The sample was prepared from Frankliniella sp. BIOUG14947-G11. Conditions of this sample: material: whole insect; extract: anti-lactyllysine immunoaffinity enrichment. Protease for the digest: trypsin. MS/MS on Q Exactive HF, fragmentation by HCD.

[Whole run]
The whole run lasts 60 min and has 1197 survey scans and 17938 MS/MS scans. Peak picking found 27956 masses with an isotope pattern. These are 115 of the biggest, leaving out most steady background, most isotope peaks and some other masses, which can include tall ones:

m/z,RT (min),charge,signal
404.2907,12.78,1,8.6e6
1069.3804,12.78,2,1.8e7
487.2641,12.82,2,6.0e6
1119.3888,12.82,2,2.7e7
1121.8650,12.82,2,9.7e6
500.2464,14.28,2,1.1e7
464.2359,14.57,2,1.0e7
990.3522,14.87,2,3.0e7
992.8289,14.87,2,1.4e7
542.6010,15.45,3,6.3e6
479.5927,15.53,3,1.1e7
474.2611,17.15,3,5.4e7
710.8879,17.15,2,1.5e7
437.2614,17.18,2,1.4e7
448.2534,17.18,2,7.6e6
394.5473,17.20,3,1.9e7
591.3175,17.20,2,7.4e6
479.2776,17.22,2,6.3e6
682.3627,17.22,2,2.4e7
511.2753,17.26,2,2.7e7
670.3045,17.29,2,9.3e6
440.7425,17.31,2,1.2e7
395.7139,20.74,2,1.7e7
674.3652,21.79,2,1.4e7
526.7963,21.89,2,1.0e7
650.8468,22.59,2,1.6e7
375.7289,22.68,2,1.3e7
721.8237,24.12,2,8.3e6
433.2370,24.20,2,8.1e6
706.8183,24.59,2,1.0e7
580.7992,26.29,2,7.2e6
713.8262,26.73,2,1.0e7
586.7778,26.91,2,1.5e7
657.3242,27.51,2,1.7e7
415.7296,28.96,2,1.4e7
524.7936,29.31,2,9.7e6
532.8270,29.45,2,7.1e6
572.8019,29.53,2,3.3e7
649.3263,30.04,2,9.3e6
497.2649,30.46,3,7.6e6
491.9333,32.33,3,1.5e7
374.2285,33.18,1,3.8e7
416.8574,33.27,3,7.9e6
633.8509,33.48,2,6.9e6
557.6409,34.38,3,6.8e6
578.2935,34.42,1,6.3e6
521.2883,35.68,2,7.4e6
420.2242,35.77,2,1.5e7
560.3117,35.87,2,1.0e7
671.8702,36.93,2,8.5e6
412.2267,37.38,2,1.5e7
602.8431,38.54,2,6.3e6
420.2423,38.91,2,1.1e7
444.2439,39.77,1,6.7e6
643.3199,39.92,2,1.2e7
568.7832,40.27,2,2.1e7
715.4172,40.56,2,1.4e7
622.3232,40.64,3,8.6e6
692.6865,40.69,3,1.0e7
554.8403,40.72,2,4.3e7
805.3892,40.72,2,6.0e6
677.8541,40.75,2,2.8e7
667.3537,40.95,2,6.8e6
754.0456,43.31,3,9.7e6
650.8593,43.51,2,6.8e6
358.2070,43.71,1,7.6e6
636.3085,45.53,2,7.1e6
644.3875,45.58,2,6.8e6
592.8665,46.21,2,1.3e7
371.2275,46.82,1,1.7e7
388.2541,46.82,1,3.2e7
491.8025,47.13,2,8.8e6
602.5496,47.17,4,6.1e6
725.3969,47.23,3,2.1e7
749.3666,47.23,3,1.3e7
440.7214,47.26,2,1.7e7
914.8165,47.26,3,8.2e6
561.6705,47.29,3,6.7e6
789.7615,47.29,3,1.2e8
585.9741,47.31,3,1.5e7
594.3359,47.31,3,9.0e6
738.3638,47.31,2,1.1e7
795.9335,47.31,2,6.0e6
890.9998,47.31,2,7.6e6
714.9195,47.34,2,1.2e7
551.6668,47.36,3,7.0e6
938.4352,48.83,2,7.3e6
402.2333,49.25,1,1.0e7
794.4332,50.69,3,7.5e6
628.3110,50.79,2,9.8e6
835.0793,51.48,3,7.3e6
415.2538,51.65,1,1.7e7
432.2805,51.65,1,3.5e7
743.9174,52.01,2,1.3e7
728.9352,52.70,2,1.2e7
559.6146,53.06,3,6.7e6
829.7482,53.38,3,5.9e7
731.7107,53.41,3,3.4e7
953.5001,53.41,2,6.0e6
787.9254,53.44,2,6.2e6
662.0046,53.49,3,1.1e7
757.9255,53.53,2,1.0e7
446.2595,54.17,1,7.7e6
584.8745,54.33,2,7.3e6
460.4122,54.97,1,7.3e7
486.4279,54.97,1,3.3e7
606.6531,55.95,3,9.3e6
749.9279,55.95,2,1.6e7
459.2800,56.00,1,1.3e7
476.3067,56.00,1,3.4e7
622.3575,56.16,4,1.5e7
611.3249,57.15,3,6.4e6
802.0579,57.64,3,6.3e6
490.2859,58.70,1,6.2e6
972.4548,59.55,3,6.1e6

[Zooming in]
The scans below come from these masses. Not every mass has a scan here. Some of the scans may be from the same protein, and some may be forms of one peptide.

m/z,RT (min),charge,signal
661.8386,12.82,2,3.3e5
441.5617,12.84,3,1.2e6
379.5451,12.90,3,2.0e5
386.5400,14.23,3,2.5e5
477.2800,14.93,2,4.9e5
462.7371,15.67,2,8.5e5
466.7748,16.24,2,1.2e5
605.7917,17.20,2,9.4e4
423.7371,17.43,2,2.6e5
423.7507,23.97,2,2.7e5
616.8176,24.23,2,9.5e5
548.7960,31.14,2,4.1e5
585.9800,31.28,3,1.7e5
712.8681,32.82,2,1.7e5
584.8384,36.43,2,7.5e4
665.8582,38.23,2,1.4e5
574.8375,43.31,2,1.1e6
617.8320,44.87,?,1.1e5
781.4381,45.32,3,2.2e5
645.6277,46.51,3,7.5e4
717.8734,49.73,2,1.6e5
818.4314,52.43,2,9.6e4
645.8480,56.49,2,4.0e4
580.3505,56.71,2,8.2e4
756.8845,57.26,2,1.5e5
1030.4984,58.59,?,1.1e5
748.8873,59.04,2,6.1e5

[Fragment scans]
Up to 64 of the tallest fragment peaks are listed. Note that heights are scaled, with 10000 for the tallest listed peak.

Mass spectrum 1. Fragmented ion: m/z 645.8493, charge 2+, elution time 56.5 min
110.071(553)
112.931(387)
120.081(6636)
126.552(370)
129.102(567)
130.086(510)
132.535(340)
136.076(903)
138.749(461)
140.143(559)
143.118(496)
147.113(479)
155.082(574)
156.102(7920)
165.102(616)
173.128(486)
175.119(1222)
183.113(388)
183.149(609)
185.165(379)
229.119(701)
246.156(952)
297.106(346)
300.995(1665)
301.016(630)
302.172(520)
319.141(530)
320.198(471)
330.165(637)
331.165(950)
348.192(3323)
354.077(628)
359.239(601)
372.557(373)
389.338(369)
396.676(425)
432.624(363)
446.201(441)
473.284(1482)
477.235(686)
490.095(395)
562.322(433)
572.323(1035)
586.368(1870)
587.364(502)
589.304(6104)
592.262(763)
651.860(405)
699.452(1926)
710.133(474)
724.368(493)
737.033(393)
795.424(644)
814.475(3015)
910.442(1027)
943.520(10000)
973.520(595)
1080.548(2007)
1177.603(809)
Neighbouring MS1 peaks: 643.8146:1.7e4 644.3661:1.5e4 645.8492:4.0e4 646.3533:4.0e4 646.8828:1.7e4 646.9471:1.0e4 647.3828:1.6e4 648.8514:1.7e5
Matches: {"FK(+72.02)EDLLNIAR": "highly likely, 90%"}
From: T-complex protein 1 subunit beta (LOC113202193, A0A6J1RYR8, Frankliniella occidentalis)
Matched peaks: {"120.08": "F immonium", "175.12": "y1", "229.12": "int DL", "246.16": "y2", "302.17": "int K(+72.02)E-CO", "320.20": "a2", "330.17": "int K(+72.02)E", "331.17": "b2-NH3", "348.19": "b2", "359.24": "y3", "473.28": "y4", "477.24": "b3", "572.32": "y9²⁺", "586.37": "y5", "592.26": "b4", "699.45": "y6", "814.48": "y7", "943.52": "y8"}

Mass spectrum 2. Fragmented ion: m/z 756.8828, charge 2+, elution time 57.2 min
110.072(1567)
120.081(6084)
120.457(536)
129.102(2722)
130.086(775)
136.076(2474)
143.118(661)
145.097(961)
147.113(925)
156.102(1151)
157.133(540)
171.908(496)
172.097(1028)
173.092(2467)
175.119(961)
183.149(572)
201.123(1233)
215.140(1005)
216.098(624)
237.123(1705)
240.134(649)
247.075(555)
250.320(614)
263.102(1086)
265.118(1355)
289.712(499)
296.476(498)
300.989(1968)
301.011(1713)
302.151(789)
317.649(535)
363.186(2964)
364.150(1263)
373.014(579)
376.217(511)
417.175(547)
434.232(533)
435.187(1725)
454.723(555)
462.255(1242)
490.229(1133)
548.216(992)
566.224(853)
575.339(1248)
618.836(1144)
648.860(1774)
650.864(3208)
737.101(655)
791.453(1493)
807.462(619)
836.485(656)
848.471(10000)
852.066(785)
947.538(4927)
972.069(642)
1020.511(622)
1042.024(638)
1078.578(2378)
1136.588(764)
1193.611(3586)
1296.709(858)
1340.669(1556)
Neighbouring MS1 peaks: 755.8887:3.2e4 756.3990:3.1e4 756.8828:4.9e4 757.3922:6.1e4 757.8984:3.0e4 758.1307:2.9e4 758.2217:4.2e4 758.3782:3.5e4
Matches: {"ATFDM(+15.99)VGK(+72.02)IVSEK": "highly likely, 90%"}
From: Myosin regulatory light chain 2-like (LOC113212947, A0A9C6XRF1, Frankliniella occidentalis)
Matched peaks: {"120.08": "F immonium", "129.10": "y1-H2O", "130.09": "y1-NH3", "145.10": "a2", "147.11": "y1", "173.09": "b2", "302.15": "b3-H2O", "363.19": "y3", "364.15": "int TFD", "417.18": "b4-H2O", "435.19": "b4", "462.26": "y4", "575.34": "y5", "1078.58": "y9", "1193.61": "y10", "1340.67": "y11"}

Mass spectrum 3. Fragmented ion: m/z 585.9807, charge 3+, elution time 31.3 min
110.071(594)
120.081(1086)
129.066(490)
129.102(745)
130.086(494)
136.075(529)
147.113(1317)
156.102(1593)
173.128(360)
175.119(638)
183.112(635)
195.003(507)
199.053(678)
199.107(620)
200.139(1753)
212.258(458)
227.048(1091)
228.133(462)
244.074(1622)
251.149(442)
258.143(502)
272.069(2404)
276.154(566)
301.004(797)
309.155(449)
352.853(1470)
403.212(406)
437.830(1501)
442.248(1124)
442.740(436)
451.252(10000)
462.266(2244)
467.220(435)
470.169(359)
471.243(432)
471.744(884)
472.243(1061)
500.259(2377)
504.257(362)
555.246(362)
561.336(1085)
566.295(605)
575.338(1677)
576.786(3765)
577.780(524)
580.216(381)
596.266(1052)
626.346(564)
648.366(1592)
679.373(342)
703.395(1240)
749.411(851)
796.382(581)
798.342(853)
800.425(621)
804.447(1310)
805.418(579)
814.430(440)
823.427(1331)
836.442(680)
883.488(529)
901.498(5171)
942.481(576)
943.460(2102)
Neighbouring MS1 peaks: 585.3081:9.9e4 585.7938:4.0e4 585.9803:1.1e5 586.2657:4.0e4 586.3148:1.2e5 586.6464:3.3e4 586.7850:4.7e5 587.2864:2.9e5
Matches: {"LHK(+72.02)LDSGPSTSVSVTR": "highly likely, 85%", "anything else": "less likely, 15%"}
From: Pyruvate dehydrogenase E1 component subunit alpha (LOC113210289, A0A6J1SRQ8, Frankliniella occidentalis)
Matched peaks: {"110.07": "H immonium", "175.12": "y1", "251.15": "b2", "403.21": "b7-H2O²⁺", "462.27": "y4", "504.26": "b9²⁺", "561.34": "y5", "648.37": "y6", "679.37": "b5", "749.41": "y7", "805.42": "b7-H2O", "823.43": "b7", "836.44": "y8"}

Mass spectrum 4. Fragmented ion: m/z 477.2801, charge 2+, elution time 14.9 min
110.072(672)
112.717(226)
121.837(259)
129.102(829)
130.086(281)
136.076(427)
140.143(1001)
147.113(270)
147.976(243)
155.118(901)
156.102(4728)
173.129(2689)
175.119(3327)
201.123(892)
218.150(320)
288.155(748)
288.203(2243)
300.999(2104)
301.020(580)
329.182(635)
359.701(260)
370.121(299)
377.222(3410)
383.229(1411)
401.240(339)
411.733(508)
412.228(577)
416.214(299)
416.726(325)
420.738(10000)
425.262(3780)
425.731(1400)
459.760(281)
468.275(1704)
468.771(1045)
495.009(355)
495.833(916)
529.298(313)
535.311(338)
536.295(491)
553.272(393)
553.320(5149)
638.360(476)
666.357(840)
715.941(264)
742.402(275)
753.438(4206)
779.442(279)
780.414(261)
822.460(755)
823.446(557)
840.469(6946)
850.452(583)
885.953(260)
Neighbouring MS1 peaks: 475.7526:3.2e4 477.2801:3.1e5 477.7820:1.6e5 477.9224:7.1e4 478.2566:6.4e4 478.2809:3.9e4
Matches: {"LSK(+72.02)QHLR": "highly likely, 90%"}
From: Glutamine synthetase (LOC113218024, A0A6J1TKB2, Frankliniella occidentalis)
Matched peaks: {"110.07": "H immonium", "173.13": "a2", "175.12": "y1", "201.12": "b2", "288.16": "int SK(+72.02)", "288.20": "y2", "329.18": "int K(+72.02)Q", "377.22": "y5²⁺", "383.23": "b3-H2O", "401.24": "b3", "411.73": "y6-H2O²⁺", "412.23": "y6-NH3²⁺", "416.21": "int SK(+72.02)Q", "420.74": "y6²⁺", "425.26": "y3", "468.28": "precursor-H2O²⁺", "468.77": "precursor-NH3²⁺", "529.30": "b4", "535.31": "y4-H2O", "536.30": "y4-NH3", "553.27": "int SK(+72.02)QH", "553.32": "y4", "638.36": "a5", "666.36": "b5", "753.44": "y5", "779.44": "b6", "822.46": "y6-H2O", "823.45": "y6-NH3", "840.47": "y6"}

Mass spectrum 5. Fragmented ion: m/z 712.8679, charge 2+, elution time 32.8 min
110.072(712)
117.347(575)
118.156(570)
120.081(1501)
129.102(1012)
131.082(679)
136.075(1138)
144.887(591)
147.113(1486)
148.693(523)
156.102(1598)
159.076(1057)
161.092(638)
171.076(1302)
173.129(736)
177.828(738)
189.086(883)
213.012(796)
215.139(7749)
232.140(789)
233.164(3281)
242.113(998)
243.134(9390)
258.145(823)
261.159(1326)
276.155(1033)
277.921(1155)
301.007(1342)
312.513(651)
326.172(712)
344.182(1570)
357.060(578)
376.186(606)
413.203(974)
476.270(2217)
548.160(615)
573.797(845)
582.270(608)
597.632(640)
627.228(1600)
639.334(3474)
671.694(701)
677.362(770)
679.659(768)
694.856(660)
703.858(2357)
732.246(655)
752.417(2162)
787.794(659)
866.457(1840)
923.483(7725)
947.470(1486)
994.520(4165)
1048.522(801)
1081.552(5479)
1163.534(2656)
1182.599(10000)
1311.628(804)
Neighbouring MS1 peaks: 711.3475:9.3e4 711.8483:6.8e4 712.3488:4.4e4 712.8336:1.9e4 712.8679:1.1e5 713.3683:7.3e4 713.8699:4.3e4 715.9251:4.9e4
Matches: {"LETSAGNLYK(+72.02)EK": "highly likely, 90%"}
From: Pyruvate dehydrogenase E1 component subunit alpha (LOC113210289, A0A6J1SRQ8, Frankliniella occidentalis)
Matched peaks: {"129.10": "y1-H2O", "131.08": "int SA-CO", "136.08": "Y immonium", "147.11": "y1", "159.08": "int SA", "161.09": "int TS-CO", "171.08": "int TS-H2O", "189.09": "int TS", "215.14": "a2", "243.13": "b2", "258.15": "y2-H2O", "276.16": "y2", "326.17": "b3-H2O", "344.18": "b3", "413.20": "b4-H2O", "476.27": "y3", "639.33": "y4", "703.86": "precursor-H2O²⁺", "752.42": "y5", "866.46": "y6", "923.48": "y7", "994.52": "y8", "1081.55": "y9", "1182.60": "y10"}

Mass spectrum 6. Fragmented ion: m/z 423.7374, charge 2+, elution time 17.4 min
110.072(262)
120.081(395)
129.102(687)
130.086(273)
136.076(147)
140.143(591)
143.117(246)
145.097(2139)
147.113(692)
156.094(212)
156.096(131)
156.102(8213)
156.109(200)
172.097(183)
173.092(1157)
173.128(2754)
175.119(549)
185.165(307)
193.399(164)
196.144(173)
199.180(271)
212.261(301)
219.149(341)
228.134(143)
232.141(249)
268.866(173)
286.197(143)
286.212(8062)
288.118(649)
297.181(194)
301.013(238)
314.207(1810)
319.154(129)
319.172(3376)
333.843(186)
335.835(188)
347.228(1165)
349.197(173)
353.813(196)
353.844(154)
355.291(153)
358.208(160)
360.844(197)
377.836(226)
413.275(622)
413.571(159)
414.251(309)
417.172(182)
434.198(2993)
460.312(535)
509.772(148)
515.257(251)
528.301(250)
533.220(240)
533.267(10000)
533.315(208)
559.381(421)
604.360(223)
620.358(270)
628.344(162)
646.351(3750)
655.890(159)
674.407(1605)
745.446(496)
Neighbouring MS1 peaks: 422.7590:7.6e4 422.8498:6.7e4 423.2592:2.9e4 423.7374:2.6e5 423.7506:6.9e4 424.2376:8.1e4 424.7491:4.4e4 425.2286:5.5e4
Matches: {"K(+72.02)LVDSGR": "highly likely, 90%"}
From: Alpha-mannosidase (LOC113202060, A0A6J1RU65, Frankliniella occidentalis)
Matched peaks: {"173.13": "a1", "175.12": "y1", "232.14": "y2", "286.21": "a2", "297.18": "b2-NH3", "314.21": "b2", "319.17": "y3", "413.28": "b3", "417.17": "y4-NH3", "434.20": "y4", "515.26": "y5-H2O", "528.30": "b4", "533.27": "y5", "628.34": "y6-H2O", "646.35": "y6"}

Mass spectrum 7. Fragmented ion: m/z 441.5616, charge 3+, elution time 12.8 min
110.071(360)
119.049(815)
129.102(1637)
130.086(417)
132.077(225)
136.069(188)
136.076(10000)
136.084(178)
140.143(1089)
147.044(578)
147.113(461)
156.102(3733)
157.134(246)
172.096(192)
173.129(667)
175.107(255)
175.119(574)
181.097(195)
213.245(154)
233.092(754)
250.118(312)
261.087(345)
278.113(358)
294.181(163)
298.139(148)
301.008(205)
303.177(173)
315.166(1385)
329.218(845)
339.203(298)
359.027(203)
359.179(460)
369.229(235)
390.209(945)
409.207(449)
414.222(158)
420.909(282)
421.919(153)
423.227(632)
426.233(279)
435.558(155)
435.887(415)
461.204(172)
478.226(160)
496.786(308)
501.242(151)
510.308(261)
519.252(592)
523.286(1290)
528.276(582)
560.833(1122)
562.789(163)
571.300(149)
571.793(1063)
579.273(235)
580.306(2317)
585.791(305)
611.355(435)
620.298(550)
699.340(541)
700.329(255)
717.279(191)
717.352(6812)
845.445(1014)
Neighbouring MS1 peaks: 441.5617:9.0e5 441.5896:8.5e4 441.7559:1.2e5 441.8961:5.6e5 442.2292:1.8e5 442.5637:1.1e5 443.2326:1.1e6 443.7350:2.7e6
Matches: {"YNK(+72.02)KPTETNR": "highly likely, 90%"}
From: Glutamine synthetase (LOC113218024, A0A6J1TKB2, Frankliniella occidentalis)
Matched peaks: {"136.08": "Y immonium", "175.12": "y1", "250.12": "a2", "261.09": "b2-NH3", "278.11": "b2", "315.17": "int NK(+72.02)", "329.22": "int K(+72.02)K", "359.18": "y6²⁺", "390.21": "y3", "414.22": "y7-H2O²⁺", "423.23": "y7²⁺", "435.56": "precursor-H2O³⁺", "435.89": "precursor-NH3³⁺", "461.20": "b3-NH3", "478.23": "b3", "501.24": "y4-H2O", "519.25": "y4", "523.29": "y8²⁺", "571.30": "y9-H2O²⁺", "571.79": "y9-NH3²⁺", "580.31": "y9²⁺", "620.30": "y5", "699.34": "y6-H2O", "700.33": "y6-NH3", "717.35": "y6", "845.45": "y7"}

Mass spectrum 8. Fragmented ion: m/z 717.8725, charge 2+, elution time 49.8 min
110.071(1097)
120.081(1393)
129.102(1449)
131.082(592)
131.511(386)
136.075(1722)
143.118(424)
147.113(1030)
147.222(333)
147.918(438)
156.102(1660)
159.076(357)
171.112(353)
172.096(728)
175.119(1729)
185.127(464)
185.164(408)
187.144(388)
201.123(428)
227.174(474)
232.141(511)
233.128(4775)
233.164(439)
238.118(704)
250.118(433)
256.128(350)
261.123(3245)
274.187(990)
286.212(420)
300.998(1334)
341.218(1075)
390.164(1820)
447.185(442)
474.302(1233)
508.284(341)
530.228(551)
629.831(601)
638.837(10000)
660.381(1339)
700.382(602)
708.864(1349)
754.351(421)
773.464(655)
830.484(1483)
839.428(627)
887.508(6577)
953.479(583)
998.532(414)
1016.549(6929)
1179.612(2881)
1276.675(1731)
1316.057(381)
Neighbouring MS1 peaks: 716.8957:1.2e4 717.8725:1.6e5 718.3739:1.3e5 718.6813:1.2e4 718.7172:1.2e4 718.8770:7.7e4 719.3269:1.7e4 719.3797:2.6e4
Matches: {"GTPYEGGLWK(+72.02)VR": "highly likely, 90%"}
From: Ubiquitin-conjugating enzyme E2 H (LOC113218403, A0A6J1TML5, Frankliniella occidentalis)
Matched peaks: {"131.08": "a2", "136.08": "Y immonium", "143.12": "int GL-CO", "159.08": "b2", "171.11": "int GL", "175.12": "y1", "233.13": "int PY-CO", "238.12": "b3-H2O", "256.13": "b3", "261.12": "int PY", "274.19": "y2", "390.16": "int PYE", "447.19": "int PYEG", "474.30": "y3", "530.23": "b5-H2O", "629.83": "y10-H2O²⁺", "638.84": "y10²⁺", "660.38": "y4", "708.86": "precursor-H2O²⁺", "773.46": "y5", "830.48": "y6", "887.51": "y7", "998.53": "y8-H2O", "1016.55": "y8", "1179.61": "y9", "1276.68": "y10"}

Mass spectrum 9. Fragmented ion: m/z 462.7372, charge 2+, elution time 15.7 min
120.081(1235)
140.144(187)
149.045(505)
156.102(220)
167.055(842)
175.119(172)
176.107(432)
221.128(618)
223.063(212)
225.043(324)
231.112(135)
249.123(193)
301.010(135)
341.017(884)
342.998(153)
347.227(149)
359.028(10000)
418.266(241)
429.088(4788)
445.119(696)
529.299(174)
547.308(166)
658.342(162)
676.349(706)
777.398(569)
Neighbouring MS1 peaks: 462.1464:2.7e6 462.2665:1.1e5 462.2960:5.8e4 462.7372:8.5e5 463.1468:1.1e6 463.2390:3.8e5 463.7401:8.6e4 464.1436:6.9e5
Matches: {"FTEEAK(+72.02)K": "more likely than not, 65%", "FTEEAKK(+72.02)": "less likely, 5%", "anything else": "less likely, 30%"}
From: Cytochrome P450 6k1-like (LOC113208089, A0A6J1SJ06, Frankliniella occidentalis), if the peptide is right
Matched peaks, assuming the first: {"120.08": "F immonium", "221.13": "a2", "231.11": "b2-H2O", "249.12": "b2", "347.23": "y2", "418.27": "y3", "529.30": "y4-H2O", "547.31": "y4", "658.34": "y5-H2O", "676.35": "y5", "777.40": "y6"}

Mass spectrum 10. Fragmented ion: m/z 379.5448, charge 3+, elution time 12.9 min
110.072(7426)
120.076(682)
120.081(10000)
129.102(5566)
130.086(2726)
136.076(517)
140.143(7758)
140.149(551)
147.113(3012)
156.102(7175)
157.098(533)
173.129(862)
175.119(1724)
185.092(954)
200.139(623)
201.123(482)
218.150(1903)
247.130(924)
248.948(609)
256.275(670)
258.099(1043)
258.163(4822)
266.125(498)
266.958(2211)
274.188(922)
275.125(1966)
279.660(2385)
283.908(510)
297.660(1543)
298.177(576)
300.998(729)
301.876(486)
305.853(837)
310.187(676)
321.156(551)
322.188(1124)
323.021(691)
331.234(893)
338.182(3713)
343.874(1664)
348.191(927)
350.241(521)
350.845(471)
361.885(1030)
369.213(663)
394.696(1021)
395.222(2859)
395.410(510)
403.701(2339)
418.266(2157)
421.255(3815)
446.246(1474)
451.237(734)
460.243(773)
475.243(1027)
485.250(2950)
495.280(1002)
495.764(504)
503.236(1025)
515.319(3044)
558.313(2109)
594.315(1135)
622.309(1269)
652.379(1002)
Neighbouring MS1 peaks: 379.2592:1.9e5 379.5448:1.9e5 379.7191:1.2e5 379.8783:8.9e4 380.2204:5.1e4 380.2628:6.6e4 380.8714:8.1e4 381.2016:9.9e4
Matches: {"FK(+72.02)HHPSIAK": "highly likely, 90%"}
From: Electron transfer flavoprotein-ubiquinone oxidoreductase (LOC113214584, A0A9C6X7V3, Frankliniella occidentalis)
Matched peaks: {"110.07": "H immonium", "120.08": "F immonium", "129.10": "y1-H2O", "130.09": "y1-NH3", "147.11": "y1", "157.10": "int PS-CO", "185.09": "int PS", "200.14": "y2-H2O", "201.12": "y2-NH3", "218.15": "y2", "247.13": "int HH-CO", "258.16": "y5²⁺", "275.13": "int HH", "298.18": "int PSI", "310.19": "int K(+72.02)H-CO", "331.23": "y3", "338.18": "int K(+72.02)H", "348.19": "b2", "369.21": "int PSIA", "394.70": "b6-H2O²⁺", "395.22": "y7²⁺", "403.70": "b6²⁺", "418.27": "y4", "451.24": "b7-H2O²⁺", "460.24": "b7²⁺", "475.24": "int K(+72.02)HH", "485.25": "b3", "495.28": "y8²⁺", "495.76": "b8²⁺", "515.32": "y5", "594.32": "a4", "622.31": "b4", "652.38": "y6"}

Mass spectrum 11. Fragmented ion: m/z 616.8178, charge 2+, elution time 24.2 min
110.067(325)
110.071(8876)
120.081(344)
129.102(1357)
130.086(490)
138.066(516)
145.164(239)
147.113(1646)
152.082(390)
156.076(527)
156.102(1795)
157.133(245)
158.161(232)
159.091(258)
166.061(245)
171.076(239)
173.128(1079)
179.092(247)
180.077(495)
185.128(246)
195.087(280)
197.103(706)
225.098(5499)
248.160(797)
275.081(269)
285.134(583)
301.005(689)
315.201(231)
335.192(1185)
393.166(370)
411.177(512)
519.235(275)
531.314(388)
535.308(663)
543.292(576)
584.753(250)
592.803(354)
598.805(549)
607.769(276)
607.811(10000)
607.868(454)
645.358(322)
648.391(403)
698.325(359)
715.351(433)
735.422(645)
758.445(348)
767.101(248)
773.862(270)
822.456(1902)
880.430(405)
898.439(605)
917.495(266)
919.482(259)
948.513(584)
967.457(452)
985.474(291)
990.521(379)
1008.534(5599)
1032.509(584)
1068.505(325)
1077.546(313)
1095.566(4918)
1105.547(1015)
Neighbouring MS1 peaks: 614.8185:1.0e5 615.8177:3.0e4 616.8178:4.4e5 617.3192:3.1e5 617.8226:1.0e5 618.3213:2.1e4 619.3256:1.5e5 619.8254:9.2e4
Matches: {"HSWSSLK(+72.02)STK": "highly likely, 90%"}
From: Cytochrome c1, heme protein, mitochondrial (LOC113204004, A0A6J1S2D9, Frankliniella occidentalis)
Matched peaks: {"110.07": "H immonium", "129.10": "y1-H2O", "130.09": "y1-NH3", "147.11": "y1", "159.09": "W immonium", "197.10": "a2", "225.10": "b2", "248.16": "y2", "335.19": "y3", "393.17": "b3-H2O", "411.18": "b3", "535.31": "y4", "607.81": "precursor-H2O²⁺", "648.39": "y5", "698.33": "b6", "735.42": "y6", "822.46": "y7", "880.43": "b7-H2O", "898.44": "b7", "967.46": "b8-H2O", "985.47": "b8", "990.52": "y8-H2O", "1008.53": "y8", "1068.51": "b9-H2O", "1095.57": "y9"}

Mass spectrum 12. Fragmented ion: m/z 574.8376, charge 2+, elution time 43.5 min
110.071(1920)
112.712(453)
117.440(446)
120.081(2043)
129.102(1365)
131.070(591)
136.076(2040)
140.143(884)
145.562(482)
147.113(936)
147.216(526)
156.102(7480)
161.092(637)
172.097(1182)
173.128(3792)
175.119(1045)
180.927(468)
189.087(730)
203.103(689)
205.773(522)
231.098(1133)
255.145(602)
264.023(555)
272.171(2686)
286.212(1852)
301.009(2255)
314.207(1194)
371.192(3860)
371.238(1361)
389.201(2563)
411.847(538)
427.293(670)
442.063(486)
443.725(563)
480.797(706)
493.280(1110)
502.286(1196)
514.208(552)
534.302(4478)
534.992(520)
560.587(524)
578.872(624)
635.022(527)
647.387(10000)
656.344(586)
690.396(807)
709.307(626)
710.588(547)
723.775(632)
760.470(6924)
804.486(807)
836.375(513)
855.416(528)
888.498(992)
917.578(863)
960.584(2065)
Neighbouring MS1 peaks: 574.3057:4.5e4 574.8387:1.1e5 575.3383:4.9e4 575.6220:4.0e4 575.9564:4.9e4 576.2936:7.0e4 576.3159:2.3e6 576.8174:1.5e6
Matches: {"STK(+72.02)ILYVPR": "highly likely, 90%"}
From: Cytochrome c1, heme protein, mitochondrial (LOC113204004, A0A6J1S2D9, Frankliniella occidentalis)
Matched peaks: {"136.08": "Y immonium", "161.09": "a2", "175.12": "y1", "189.09": "b2", "255.15": "y2-NH3", "272.17": "y2", "286.21": "int K(+72.02)I-CO", "314.21": "int K(+72.02)I", "371.19": "b3-H2O", "371.24": "y3", "389.20": "b3", "427.29": "int K(+72.02)IL", "480.80": "y7²⁺", "502.29": "b4", "534.30": "y4", "647.39": "y5", "760.47": "y6", "960.58": "y7"}

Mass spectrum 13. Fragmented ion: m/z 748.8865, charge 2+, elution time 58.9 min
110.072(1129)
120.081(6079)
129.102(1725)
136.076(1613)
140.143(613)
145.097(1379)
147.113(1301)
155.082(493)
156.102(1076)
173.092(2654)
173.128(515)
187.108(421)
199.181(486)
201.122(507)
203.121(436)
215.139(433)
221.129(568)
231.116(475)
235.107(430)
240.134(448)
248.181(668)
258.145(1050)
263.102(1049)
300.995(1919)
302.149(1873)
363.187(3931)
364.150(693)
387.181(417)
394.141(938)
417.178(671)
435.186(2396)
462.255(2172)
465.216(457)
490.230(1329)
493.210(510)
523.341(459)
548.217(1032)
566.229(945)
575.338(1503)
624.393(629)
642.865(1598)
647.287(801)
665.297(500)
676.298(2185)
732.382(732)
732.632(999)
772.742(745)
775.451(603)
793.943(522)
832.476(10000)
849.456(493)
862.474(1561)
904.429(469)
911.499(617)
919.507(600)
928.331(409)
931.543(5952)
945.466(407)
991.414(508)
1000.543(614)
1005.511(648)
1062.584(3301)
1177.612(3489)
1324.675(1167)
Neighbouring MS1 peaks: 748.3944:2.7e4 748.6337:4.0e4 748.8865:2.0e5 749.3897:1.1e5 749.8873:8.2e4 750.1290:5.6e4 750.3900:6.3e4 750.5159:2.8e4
Compared with scan 2, the neutral mass is about 15.99 Da lighter. The peaks in common include that scan's b2, b4, y1, y3, y4 and y5. Moved by the same mass: that scan's y9 to 1062.58, y10 to 1177.61, y11 to 1324.68.
Matches: {"ATFDMVGK(+72.02)IVSEK": "highly likely, 90%"}
From: Myosin regulatory light chain 2-like (LOC113212947, A0A9C6XRF1, Frankliniella occidentalis)
Matched peaks: {"120.08": "F immonium", "129.10": "y1-H2O", "145.10": "a2", "147.11": "y1", "155.08": "b2-H2O", "173.09": "b2", "187.11": "int VS", "203.12": "int MV-CO", "231.12": "int MV", "235.11": "int FD-CO", "258.15": "y2-H2O", "263.10": "int FD", "302.15": "b3-H2O", "363.19": "y3", "364.15": "int TFD", "394.14": "int FDM", "417.18": "b4-H2O", "435.19": "b4", "462.26": "y4", "493.21": "int FDMV", "548.22": "b5-H2O", "566.23": "b5", "575.34": "y5", "647.29": "b6-H2O", "665.30": "b6", "775.45": "y6", "832.48": "y7", "904.43": "b8-H2O", "931.54": "y8", "1062.58": "y9", "1177.61": "y10", "1324.68": "y11"}

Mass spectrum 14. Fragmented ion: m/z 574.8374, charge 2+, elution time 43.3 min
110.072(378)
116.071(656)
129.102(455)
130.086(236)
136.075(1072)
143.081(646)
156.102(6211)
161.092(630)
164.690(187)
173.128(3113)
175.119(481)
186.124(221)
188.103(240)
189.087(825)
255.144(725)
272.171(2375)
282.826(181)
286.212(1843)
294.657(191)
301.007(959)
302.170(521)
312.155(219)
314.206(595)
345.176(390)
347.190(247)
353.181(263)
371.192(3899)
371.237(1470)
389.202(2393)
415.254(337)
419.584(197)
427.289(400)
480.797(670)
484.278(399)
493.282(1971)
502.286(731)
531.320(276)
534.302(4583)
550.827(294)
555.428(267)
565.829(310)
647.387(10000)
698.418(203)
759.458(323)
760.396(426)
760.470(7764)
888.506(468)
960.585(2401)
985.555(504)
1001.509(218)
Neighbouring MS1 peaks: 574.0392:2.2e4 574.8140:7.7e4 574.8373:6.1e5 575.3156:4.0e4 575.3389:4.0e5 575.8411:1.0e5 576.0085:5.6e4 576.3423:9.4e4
The same precursor as scan 12 and at about the same time. Shared peaks include scan 12's y1, y2, y3, y4, y5, y6, y7 and y7²⁺.
Matches: {"STK(+72.02)ILYVPR": "highly likely, 90%"}
From: Cytochrome c1, heme protein, mitochondrial (LOC113204004, A0A6J1S2D9, Frankliniella occidentalis)
Matched peaks: {"136.08": "Y immonium", "161.09": "a2", "175.12": "y1", "189.09": "b2", "255.14": "y2-NH3", "272.17": "y2", "286.21": "int K(+72.02)I-CO", "302.17": "int TK(+72.02)", "314.21": "int K(+72.02)I", "371.19": "b3-H2O", "371.24": "y3", "389.20": "b3", "415.25": "int TK(+72.02)I", "427.29": "int K(+72.02)IL", "480.80": "y7²⁺", "484.28": "b4-H2O", "502.29": "b4", "531.32": "y8²⁺", "534.30": "y4", "565.83": "precursor-H2O²⁺", "647.39": "y5", "760.47": "y6", "960.59": "y7"}

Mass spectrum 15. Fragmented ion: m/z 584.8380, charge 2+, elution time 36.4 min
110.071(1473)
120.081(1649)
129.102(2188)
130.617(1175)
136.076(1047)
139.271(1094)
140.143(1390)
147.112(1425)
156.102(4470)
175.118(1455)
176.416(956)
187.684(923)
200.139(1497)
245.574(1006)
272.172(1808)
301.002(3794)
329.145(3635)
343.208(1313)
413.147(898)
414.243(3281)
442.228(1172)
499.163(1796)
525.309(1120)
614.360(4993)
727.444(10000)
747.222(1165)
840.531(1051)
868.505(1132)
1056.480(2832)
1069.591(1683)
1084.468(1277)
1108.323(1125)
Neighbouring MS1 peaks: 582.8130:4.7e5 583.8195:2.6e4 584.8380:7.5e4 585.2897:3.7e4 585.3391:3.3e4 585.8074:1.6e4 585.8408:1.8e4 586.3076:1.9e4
Matches: {"VDNIIK(+72.02)AAPR": "highly likely, 90%"}
From: T-complex protein 1 subunit beta (LOC113202193, A0A6J1RYR8, Frankliniella occidentalis)
Matched peaks: {"175.12": "y1", "272.17": "y2", "329.15": "b3", "343.21": "y3", "414.24": "y4", "442.23": "b4", "614.36": "y5", "727.44": "y6", "840.53": "y7", "1069.59": "y9"}

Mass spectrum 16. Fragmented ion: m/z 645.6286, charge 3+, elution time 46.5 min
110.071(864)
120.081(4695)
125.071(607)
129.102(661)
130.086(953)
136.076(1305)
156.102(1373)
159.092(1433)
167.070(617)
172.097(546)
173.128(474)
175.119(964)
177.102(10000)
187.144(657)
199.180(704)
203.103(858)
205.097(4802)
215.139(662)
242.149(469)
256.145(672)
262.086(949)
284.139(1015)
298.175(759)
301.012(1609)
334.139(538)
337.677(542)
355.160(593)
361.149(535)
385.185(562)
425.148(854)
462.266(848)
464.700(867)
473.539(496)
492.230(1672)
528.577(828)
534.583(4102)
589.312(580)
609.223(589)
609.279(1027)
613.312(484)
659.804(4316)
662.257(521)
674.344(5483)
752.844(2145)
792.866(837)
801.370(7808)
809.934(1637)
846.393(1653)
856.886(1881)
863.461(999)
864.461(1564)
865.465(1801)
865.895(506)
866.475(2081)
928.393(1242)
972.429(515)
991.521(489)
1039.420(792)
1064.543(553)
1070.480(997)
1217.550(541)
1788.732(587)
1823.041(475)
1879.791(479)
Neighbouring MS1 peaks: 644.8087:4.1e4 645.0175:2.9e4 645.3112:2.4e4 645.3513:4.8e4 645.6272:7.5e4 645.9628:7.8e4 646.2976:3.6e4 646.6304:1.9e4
Matches: {"GFEPWTFSHGDPDSK(+72.02)R": "highly likely, 90%"}
From: Electron transfer flavoprotein-ubiquinone oxidoreductase (LOC113214584, A0A9C6X7V3, Frankliniella occidentalis)
Matched peaks: {"110.07": "H immonium", "120.08": "F immonium", "159.09": "W immonium", "175.12": "y1", "177.10": "a2", "205.10": "b2", "256.15": "int PW-CO", "284.14": "int PW", "334.14": "b3", "337.68": "y5²⁺", "385.19": "int PWT", "462.27": "y3", "492.23": "y8²⁺", "534.58": "y13³⁺", "609.28": "y10²⁺", "659.80": "y11²⁺", "674.34": "y5", "752.84": "y12²⁺", "801.37": "y13²⁺", "846.39": "y7", "856.89": "y14-H2O²⁺", "865.90": "y14²⁺", "1070.48": "y9", "1217.55": "y10"}

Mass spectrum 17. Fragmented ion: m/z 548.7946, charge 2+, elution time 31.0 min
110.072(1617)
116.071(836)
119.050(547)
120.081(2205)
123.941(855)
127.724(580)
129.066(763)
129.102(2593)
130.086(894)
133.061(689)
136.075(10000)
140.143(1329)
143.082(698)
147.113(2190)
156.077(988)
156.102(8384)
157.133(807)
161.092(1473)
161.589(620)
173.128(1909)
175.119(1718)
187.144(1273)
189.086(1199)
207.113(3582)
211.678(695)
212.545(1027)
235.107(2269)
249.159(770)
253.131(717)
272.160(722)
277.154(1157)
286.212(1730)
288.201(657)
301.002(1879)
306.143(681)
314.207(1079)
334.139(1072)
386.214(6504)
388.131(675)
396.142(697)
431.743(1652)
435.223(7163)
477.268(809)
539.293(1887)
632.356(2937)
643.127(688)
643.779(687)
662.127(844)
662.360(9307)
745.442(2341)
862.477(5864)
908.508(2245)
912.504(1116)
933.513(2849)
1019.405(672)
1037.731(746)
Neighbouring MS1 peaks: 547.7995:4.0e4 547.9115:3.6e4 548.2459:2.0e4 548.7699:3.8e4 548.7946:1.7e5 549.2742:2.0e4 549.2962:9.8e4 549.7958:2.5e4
Matches: {"YAK(+72.02)LYPNR": "highly likely, 90%"}
From: G protein-coupled receptor kinase (LOC113204646, A0A9C6WY75, Frankliniella occidentalis)
Matched peaks: {"136.08": "Y immonium", "175.12": "y1", "207.11": "a2", "235.11": "b2", "249.16": "int LY-CO", "272.16": "int AK(+72.02)", "277.15": "int LY", "286.21": "int K(+72.02)L-CO", "314.21": "int K(+72.02)L", "386.21": "y3", "431.74": "y6²⁺", "435.22": "b3", "477.27": "int K(+72.02)LY", "662.36": "y5", "862.48": "y6", "933.51": "y7"}

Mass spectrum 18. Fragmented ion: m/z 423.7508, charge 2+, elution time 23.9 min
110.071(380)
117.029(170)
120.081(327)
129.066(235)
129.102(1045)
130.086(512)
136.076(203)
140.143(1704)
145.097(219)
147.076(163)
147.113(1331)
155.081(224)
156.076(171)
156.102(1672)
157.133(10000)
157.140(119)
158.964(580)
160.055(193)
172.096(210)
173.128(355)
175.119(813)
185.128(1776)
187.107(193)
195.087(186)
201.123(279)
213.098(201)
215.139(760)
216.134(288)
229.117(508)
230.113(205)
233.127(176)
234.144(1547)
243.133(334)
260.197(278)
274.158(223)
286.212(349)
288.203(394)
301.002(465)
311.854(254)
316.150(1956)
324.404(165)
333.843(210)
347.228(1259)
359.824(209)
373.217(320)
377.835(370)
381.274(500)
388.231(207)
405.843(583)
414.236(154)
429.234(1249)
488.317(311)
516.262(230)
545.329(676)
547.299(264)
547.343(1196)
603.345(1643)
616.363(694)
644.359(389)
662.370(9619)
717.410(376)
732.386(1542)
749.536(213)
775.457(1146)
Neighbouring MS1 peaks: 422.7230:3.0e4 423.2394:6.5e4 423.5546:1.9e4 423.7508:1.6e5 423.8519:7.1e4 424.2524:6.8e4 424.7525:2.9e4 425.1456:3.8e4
Matches: {"AIDK(+72.02)LSK": "more likely than not, 70%", "anything else": "less likely, 30%"}
From: Glutamine synthetase (LOC113218024, A0A6J1TKB2, Frankliniella occidentalis), if the peptide is right
Matched peaks: {"129.10": "y1-H2O", "130.09": "y1-NH3", "147.11": "y1", "157.13": "a2", "173.13": "int LS-CO", "185.13": "b2", "201.12": "int LS", "216.13": "y2-H2O", "229.12": "int ID", "234.14": "y2", "316.15": "int DK(+72.02)", "347.23": "y3", "388.23": "y6²⁺", "429.23": "int IDK(+72.02)", "516.26": "int DK(+72.02)LS", "547.34": "y4", "644.36": "y5-H2O", "662.37": "y5", "775.46": "y6"}

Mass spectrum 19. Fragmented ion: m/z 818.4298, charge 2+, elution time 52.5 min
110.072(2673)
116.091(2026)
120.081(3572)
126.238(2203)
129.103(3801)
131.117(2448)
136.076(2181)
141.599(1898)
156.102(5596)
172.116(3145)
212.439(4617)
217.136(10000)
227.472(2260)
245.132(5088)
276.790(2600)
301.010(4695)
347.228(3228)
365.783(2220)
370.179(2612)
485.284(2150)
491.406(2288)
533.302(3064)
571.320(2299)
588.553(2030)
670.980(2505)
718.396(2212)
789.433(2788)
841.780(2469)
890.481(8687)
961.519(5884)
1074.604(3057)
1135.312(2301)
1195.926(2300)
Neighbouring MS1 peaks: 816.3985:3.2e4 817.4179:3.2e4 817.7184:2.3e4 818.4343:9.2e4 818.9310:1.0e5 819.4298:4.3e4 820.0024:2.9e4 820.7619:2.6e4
Matches: {"MLSTELATAEELK(+72.02)K": "highly likely, 85%", "anything else": "less likely, 15%"}
From: Pyruvate dehydrogenase E1 component subunit alpha (LOC113210289, A0A6J1SRQ8, Frankliniella occidentalis)
Matched peaks: {"129.10": "y1-H2O", "217.14": "a2", "245.13": "b2", "347.23": "y2", "718.40": "y5", "789.43": "y6", "890.48": "y7", "961.52": "y8", "1074.60": "y9"}

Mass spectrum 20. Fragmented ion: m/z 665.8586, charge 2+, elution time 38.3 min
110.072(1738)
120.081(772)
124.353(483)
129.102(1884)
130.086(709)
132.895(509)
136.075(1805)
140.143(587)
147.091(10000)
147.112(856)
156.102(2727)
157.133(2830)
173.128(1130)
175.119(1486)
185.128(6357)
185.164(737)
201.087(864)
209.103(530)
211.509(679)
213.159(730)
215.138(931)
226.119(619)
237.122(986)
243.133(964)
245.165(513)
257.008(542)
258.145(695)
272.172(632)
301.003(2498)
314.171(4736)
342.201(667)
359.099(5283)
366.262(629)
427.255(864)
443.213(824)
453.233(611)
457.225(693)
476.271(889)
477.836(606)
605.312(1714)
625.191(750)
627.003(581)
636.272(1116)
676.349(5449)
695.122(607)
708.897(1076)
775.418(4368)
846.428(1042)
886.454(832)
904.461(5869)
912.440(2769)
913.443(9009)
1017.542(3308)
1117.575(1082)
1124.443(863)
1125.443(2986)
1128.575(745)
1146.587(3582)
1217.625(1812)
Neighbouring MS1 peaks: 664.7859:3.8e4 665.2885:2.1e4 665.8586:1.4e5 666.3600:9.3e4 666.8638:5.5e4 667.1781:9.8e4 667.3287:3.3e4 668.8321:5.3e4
Matches: {"IAELEVAEK(+72.02)EK": "highly likely, 90%"}
From: T-complex protein 1 subunit beta (LOC113202193, A0A6J1RYR8, Frankliniella occidentalis)
Matched peaks: {"129.10": "y1-H2O", "130.09": "y1-NH3", "147.11": "y1", "157.13": "a2", "185.13": "b2", "201.09": "int AE", "215.14": "int EL-CO", "243.13": "int EL", "258.15": "y2-H2O", "314.17": "b3", "342.20": "int LEV", "427.26": "b4", "443.21": "int AELE", "476.27": "y3", "605.31": "y4", "676.35": "y5", "775.42": "y6", "886.45": "y7-H2O", "904.46": "y7", "1017.54": "y8", "1128.58": "y9-H2O", "1146.59": "y9", "1217.63": "y10"}

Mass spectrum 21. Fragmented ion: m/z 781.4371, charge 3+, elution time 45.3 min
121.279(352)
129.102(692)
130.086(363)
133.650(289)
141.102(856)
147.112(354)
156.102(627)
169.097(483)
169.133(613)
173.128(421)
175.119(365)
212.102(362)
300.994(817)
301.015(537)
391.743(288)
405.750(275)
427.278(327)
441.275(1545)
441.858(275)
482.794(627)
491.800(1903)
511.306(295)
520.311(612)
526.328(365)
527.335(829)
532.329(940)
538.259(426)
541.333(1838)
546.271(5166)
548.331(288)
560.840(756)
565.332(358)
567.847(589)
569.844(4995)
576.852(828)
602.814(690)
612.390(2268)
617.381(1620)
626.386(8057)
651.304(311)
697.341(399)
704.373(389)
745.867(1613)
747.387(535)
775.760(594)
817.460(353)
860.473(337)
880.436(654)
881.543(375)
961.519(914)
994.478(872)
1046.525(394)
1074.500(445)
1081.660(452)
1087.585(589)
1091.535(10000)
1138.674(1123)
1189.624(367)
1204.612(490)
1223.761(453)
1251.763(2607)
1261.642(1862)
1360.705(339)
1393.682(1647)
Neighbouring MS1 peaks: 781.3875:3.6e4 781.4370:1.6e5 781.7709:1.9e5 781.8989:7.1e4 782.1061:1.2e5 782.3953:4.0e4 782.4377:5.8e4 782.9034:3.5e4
Matches: unidentified

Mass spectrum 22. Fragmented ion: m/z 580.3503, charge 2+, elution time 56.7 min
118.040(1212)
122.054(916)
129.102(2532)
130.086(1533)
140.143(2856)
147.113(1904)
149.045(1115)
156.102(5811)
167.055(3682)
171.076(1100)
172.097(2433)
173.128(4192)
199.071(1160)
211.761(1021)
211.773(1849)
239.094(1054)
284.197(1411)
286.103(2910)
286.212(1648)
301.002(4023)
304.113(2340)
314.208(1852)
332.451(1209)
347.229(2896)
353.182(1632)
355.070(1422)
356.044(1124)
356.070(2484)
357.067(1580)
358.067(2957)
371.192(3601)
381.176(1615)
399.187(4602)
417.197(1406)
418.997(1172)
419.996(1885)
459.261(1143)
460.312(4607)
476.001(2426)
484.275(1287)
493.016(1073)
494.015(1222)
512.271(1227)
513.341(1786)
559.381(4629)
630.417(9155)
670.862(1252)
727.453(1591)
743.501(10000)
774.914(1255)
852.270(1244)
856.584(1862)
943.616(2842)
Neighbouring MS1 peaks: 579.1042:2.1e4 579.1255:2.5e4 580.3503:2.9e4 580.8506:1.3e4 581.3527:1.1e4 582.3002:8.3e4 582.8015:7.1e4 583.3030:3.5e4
Matches: {"ESSILAVLK(+72.02)K": "highly likely, 90%"}
From: AP-2 complex subunit alpha (LOC113210327, A0A6J1ST59, Frankliniella occidentalis)
Matched peaks: {"129.10": "y1-H2O", "130.09": "y1-NH3", "147.11": "y1", "199.07": "b2-H2O", "284.20": "int LAV", "286.10": "b3-H2O", "286.21": "int LK(+72.02)-CO", "304.11": "b3", "314.21": "int LK(+72.02)", "347.23": "y2", "399.19": "b4-H2O", "417.20": "b4", "460.31": "y3", "512.27": "b5-H2O", "559.38": "y4", "630.42": "y5", "743.50": "y6", "856.58": "y7", "943.62": "y8"}

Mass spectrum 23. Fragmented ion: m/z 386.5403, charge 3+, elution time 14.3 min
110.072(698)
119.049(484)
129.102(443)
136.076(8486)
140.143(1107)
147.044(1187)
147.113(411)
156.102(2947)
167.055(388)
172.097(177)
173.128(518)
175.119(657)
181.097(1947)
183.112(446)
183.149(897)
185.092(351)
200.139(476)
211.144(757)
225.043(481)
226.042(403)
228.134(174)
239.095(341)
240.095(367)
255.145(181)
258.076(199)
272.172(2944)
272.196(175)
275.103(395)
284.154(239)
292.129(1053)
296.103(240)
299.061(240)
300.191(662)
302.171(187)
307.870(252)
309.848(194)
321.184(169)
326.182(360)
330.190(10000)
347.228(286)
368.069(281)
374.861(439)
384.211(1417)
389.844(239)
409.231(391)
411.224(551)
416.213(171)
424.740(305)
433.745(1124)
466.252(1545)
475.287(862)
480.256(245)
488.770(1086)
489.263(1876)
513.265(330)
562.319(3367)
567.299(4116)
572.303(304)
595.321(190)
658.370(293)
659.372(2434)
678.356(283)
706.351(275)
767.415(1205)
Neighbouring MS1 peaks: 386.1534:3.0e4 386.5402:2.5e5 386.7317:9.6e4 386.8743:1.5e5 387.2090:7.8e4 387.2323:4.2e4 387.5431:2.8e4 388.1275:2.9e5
Matches: {"YQVK(+72.02)TGHPR": "highly likely, 90%"}
From: Glutamate decarboxylase isoform X1 (LOC113212929, A0A9C6U5N5, Frankliniella occidentalis)
Matched peaks: {"110.07": "H immonium", "136.08": "Y immonium", "175.12": "y1", "200.14": "int QV-CO", "228.13": "int QV", "255.15": "y2-NH3", "272.17": "y2", "272.20": "int VK(+72.02)-CO", "275.10": "b2-NH3", "284.15": "y5²⁺", "292.13": "b2", "300.19": "int VK(+72.02)", "302.17": "int K(+72.02)T", "384.21": "y6²⁺", "409.23": "y3", "424.74": "y7-H2O²⁺", "433.75": "y7²⁺", "466.25": "y4", "488.77": "y8-H2O²⁺", "489.26": "y8-NH3²⁺", "567.30": "y5", "767.42": "y6"}

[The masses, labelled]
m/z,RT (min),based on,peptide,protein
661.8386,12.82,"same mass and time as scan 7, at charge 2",YNK(+72.02)KPTETNR,Glutamine synthetase (A0A6J1TKB2)
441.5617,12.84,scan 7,YNK(+72.02)KPTETNR,Glutamine synthetase (A0A6J1TKB2)
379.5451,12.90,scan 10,FK(+72.02)HHPSIAK,Electron transfer flavoprotein-ubiquinone oxidoreductase (A0A9C6X7V3)
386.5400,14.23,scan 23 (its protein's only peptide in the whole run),YQVK(+72.02)TGHPR,Glutamate decarboxylase isoform X1 (A0A9C6U5N5) (rests on one peptide)
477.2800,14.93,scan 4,LSK(+72.02)QHLR,Glutamine synthetase (A0A6J1TKB2)
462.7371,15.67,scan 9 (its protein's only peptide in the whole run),FTEEAK(+72.02)K (uncertain),"Cytochrome P450 6k1-like (A0A6J1SJ06), if the peptide is right (rests on one peptide)"
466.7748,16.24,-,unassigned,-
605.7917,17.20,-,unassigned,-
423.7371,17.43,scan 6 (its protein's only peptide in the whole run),K(+72.02)LVDSGR,Alpha-mannosidase (A0A6J1RU65) (rests on one peptide)
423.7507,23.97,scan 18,AIDK(+72.02)LSK (uncertain),"Glutamine synthetase (A0A6J1TKB2), if the peptide is right"
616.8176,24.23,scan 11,HSWSSLK(+72.02)STK,"Cytochrome c1, heme protein, mitochondrial (A0A6J1S2D9)"
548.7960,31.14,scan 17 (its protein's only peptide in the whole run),YAK(+72.02)LYPNR,G protein-coupled receptor kinase (A0A9C6WY75) (rests on one peptide)
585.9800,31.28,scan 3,LHK(+72.02)LDSGPSTSVSVTR,Pyruvate dehydrogenase E1 component subunit alpha (A0A6J1SRQ8)
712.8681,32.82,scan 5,LETSAGNLYK(+72.02)EK,Pyruvate dehydrogenase E1 component subunit alpha (A0A6J1SRQ8)
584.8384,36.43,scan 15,VDNIIK(+72.02)AAPR,T-complex protein 1 subunit beta (A0A6J1RYR8)
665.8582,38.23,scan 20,IAELEVAEK(+72.02)EK,T-complex protein 1 subunit beta (A0A6J1RYR8)
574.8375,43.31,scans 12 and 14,STK(+72.02)ILYVPR,"Cytochrome c1, heme protein, mitochondrial (A0A6J1S2D9)"
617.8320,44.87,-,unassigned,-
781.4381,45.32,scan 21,unassigned,-
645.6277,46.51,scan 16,GFEPWTFSHGDPDSK(+72.02)R,Electron transfer flavoprotein-ubiquinone oxidoreductase (A0A9C6X7V3)
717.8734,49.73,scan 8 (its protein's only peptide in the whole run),GTPYEGGLWK(+72.02)VR,Ubiquitin-conjugating enzyme E2 H (A0A6J1TML5) (rests on one peptide)
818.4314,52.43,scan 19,MLSTELATAEELK(+72.02)K,Pyruvate dehydrogenase E1 component subunit alpha (A0A6J1SRQ8)
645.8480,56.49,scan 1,FK(+72.02)EDLLNIAR,T-complex protein 1 subunit beta (A0A6J1RYR8)
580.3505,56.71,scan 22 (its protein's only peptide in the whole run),ESSILAVLK(+72.02)K,AP-2 complex subunit alpha (A0A6J1ST59) (rests on one peptide)
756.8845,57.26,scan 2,ATFDM(+15.99)VGK(+72.02)IVSEK,Myosin regulatory light chain 2-like (A0A9C6XRF1)
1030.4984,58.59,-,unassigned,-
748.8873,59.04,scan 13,ATFDMVGK(+72.02)IVSEK,Myosin regulatory light chain 2-like (A0A9C6XRF1)

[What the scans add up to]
- Scans 1, 15 and 20: 3 peptides of T-complex protein 1 subunit beta (LOC113202193, A0A6J1RYR8, Frankliniella occidentalis). These scans cover residues 154-163, 263-273 and 516-525 of its 534 residues.
- Scans 3, 5 and 19: 3 peptides of Pyruvate dehydrogenase E1 component subunit alpha (LOC113210289, A0A6J1SRQ8, Frankliniella occidentalis). These scans cover residues 42-57, 73-84 and 323-336 of its 394 residues.
- Scans 4 and 7: 2 peptides of Glutamine synthetase (LOC113218024, A0A6J1TKB2, Frankliniella occidentalis). These scans cover residues 111-120 and 284-290 of its 369 residues. Scan 18 may belong here too.
- Scans 10 and 16: 2 peptides of Electron transfer flavoprotein-ubiquinone oxidoreductase (LOC113214584, A0A9C6X7V3, Frankliniella occidentalis). These scans cover residues 341-349 and 474-489 of its 611 residues.
- Scans 11, 12 and 14: 2 peptides of Cytochrome c1, heme protein, mitochondrial (LOC113204004, A0A6J1S2D9, Frankliniella occidentalis). These scans cover residues 290-305 of its 308 residues.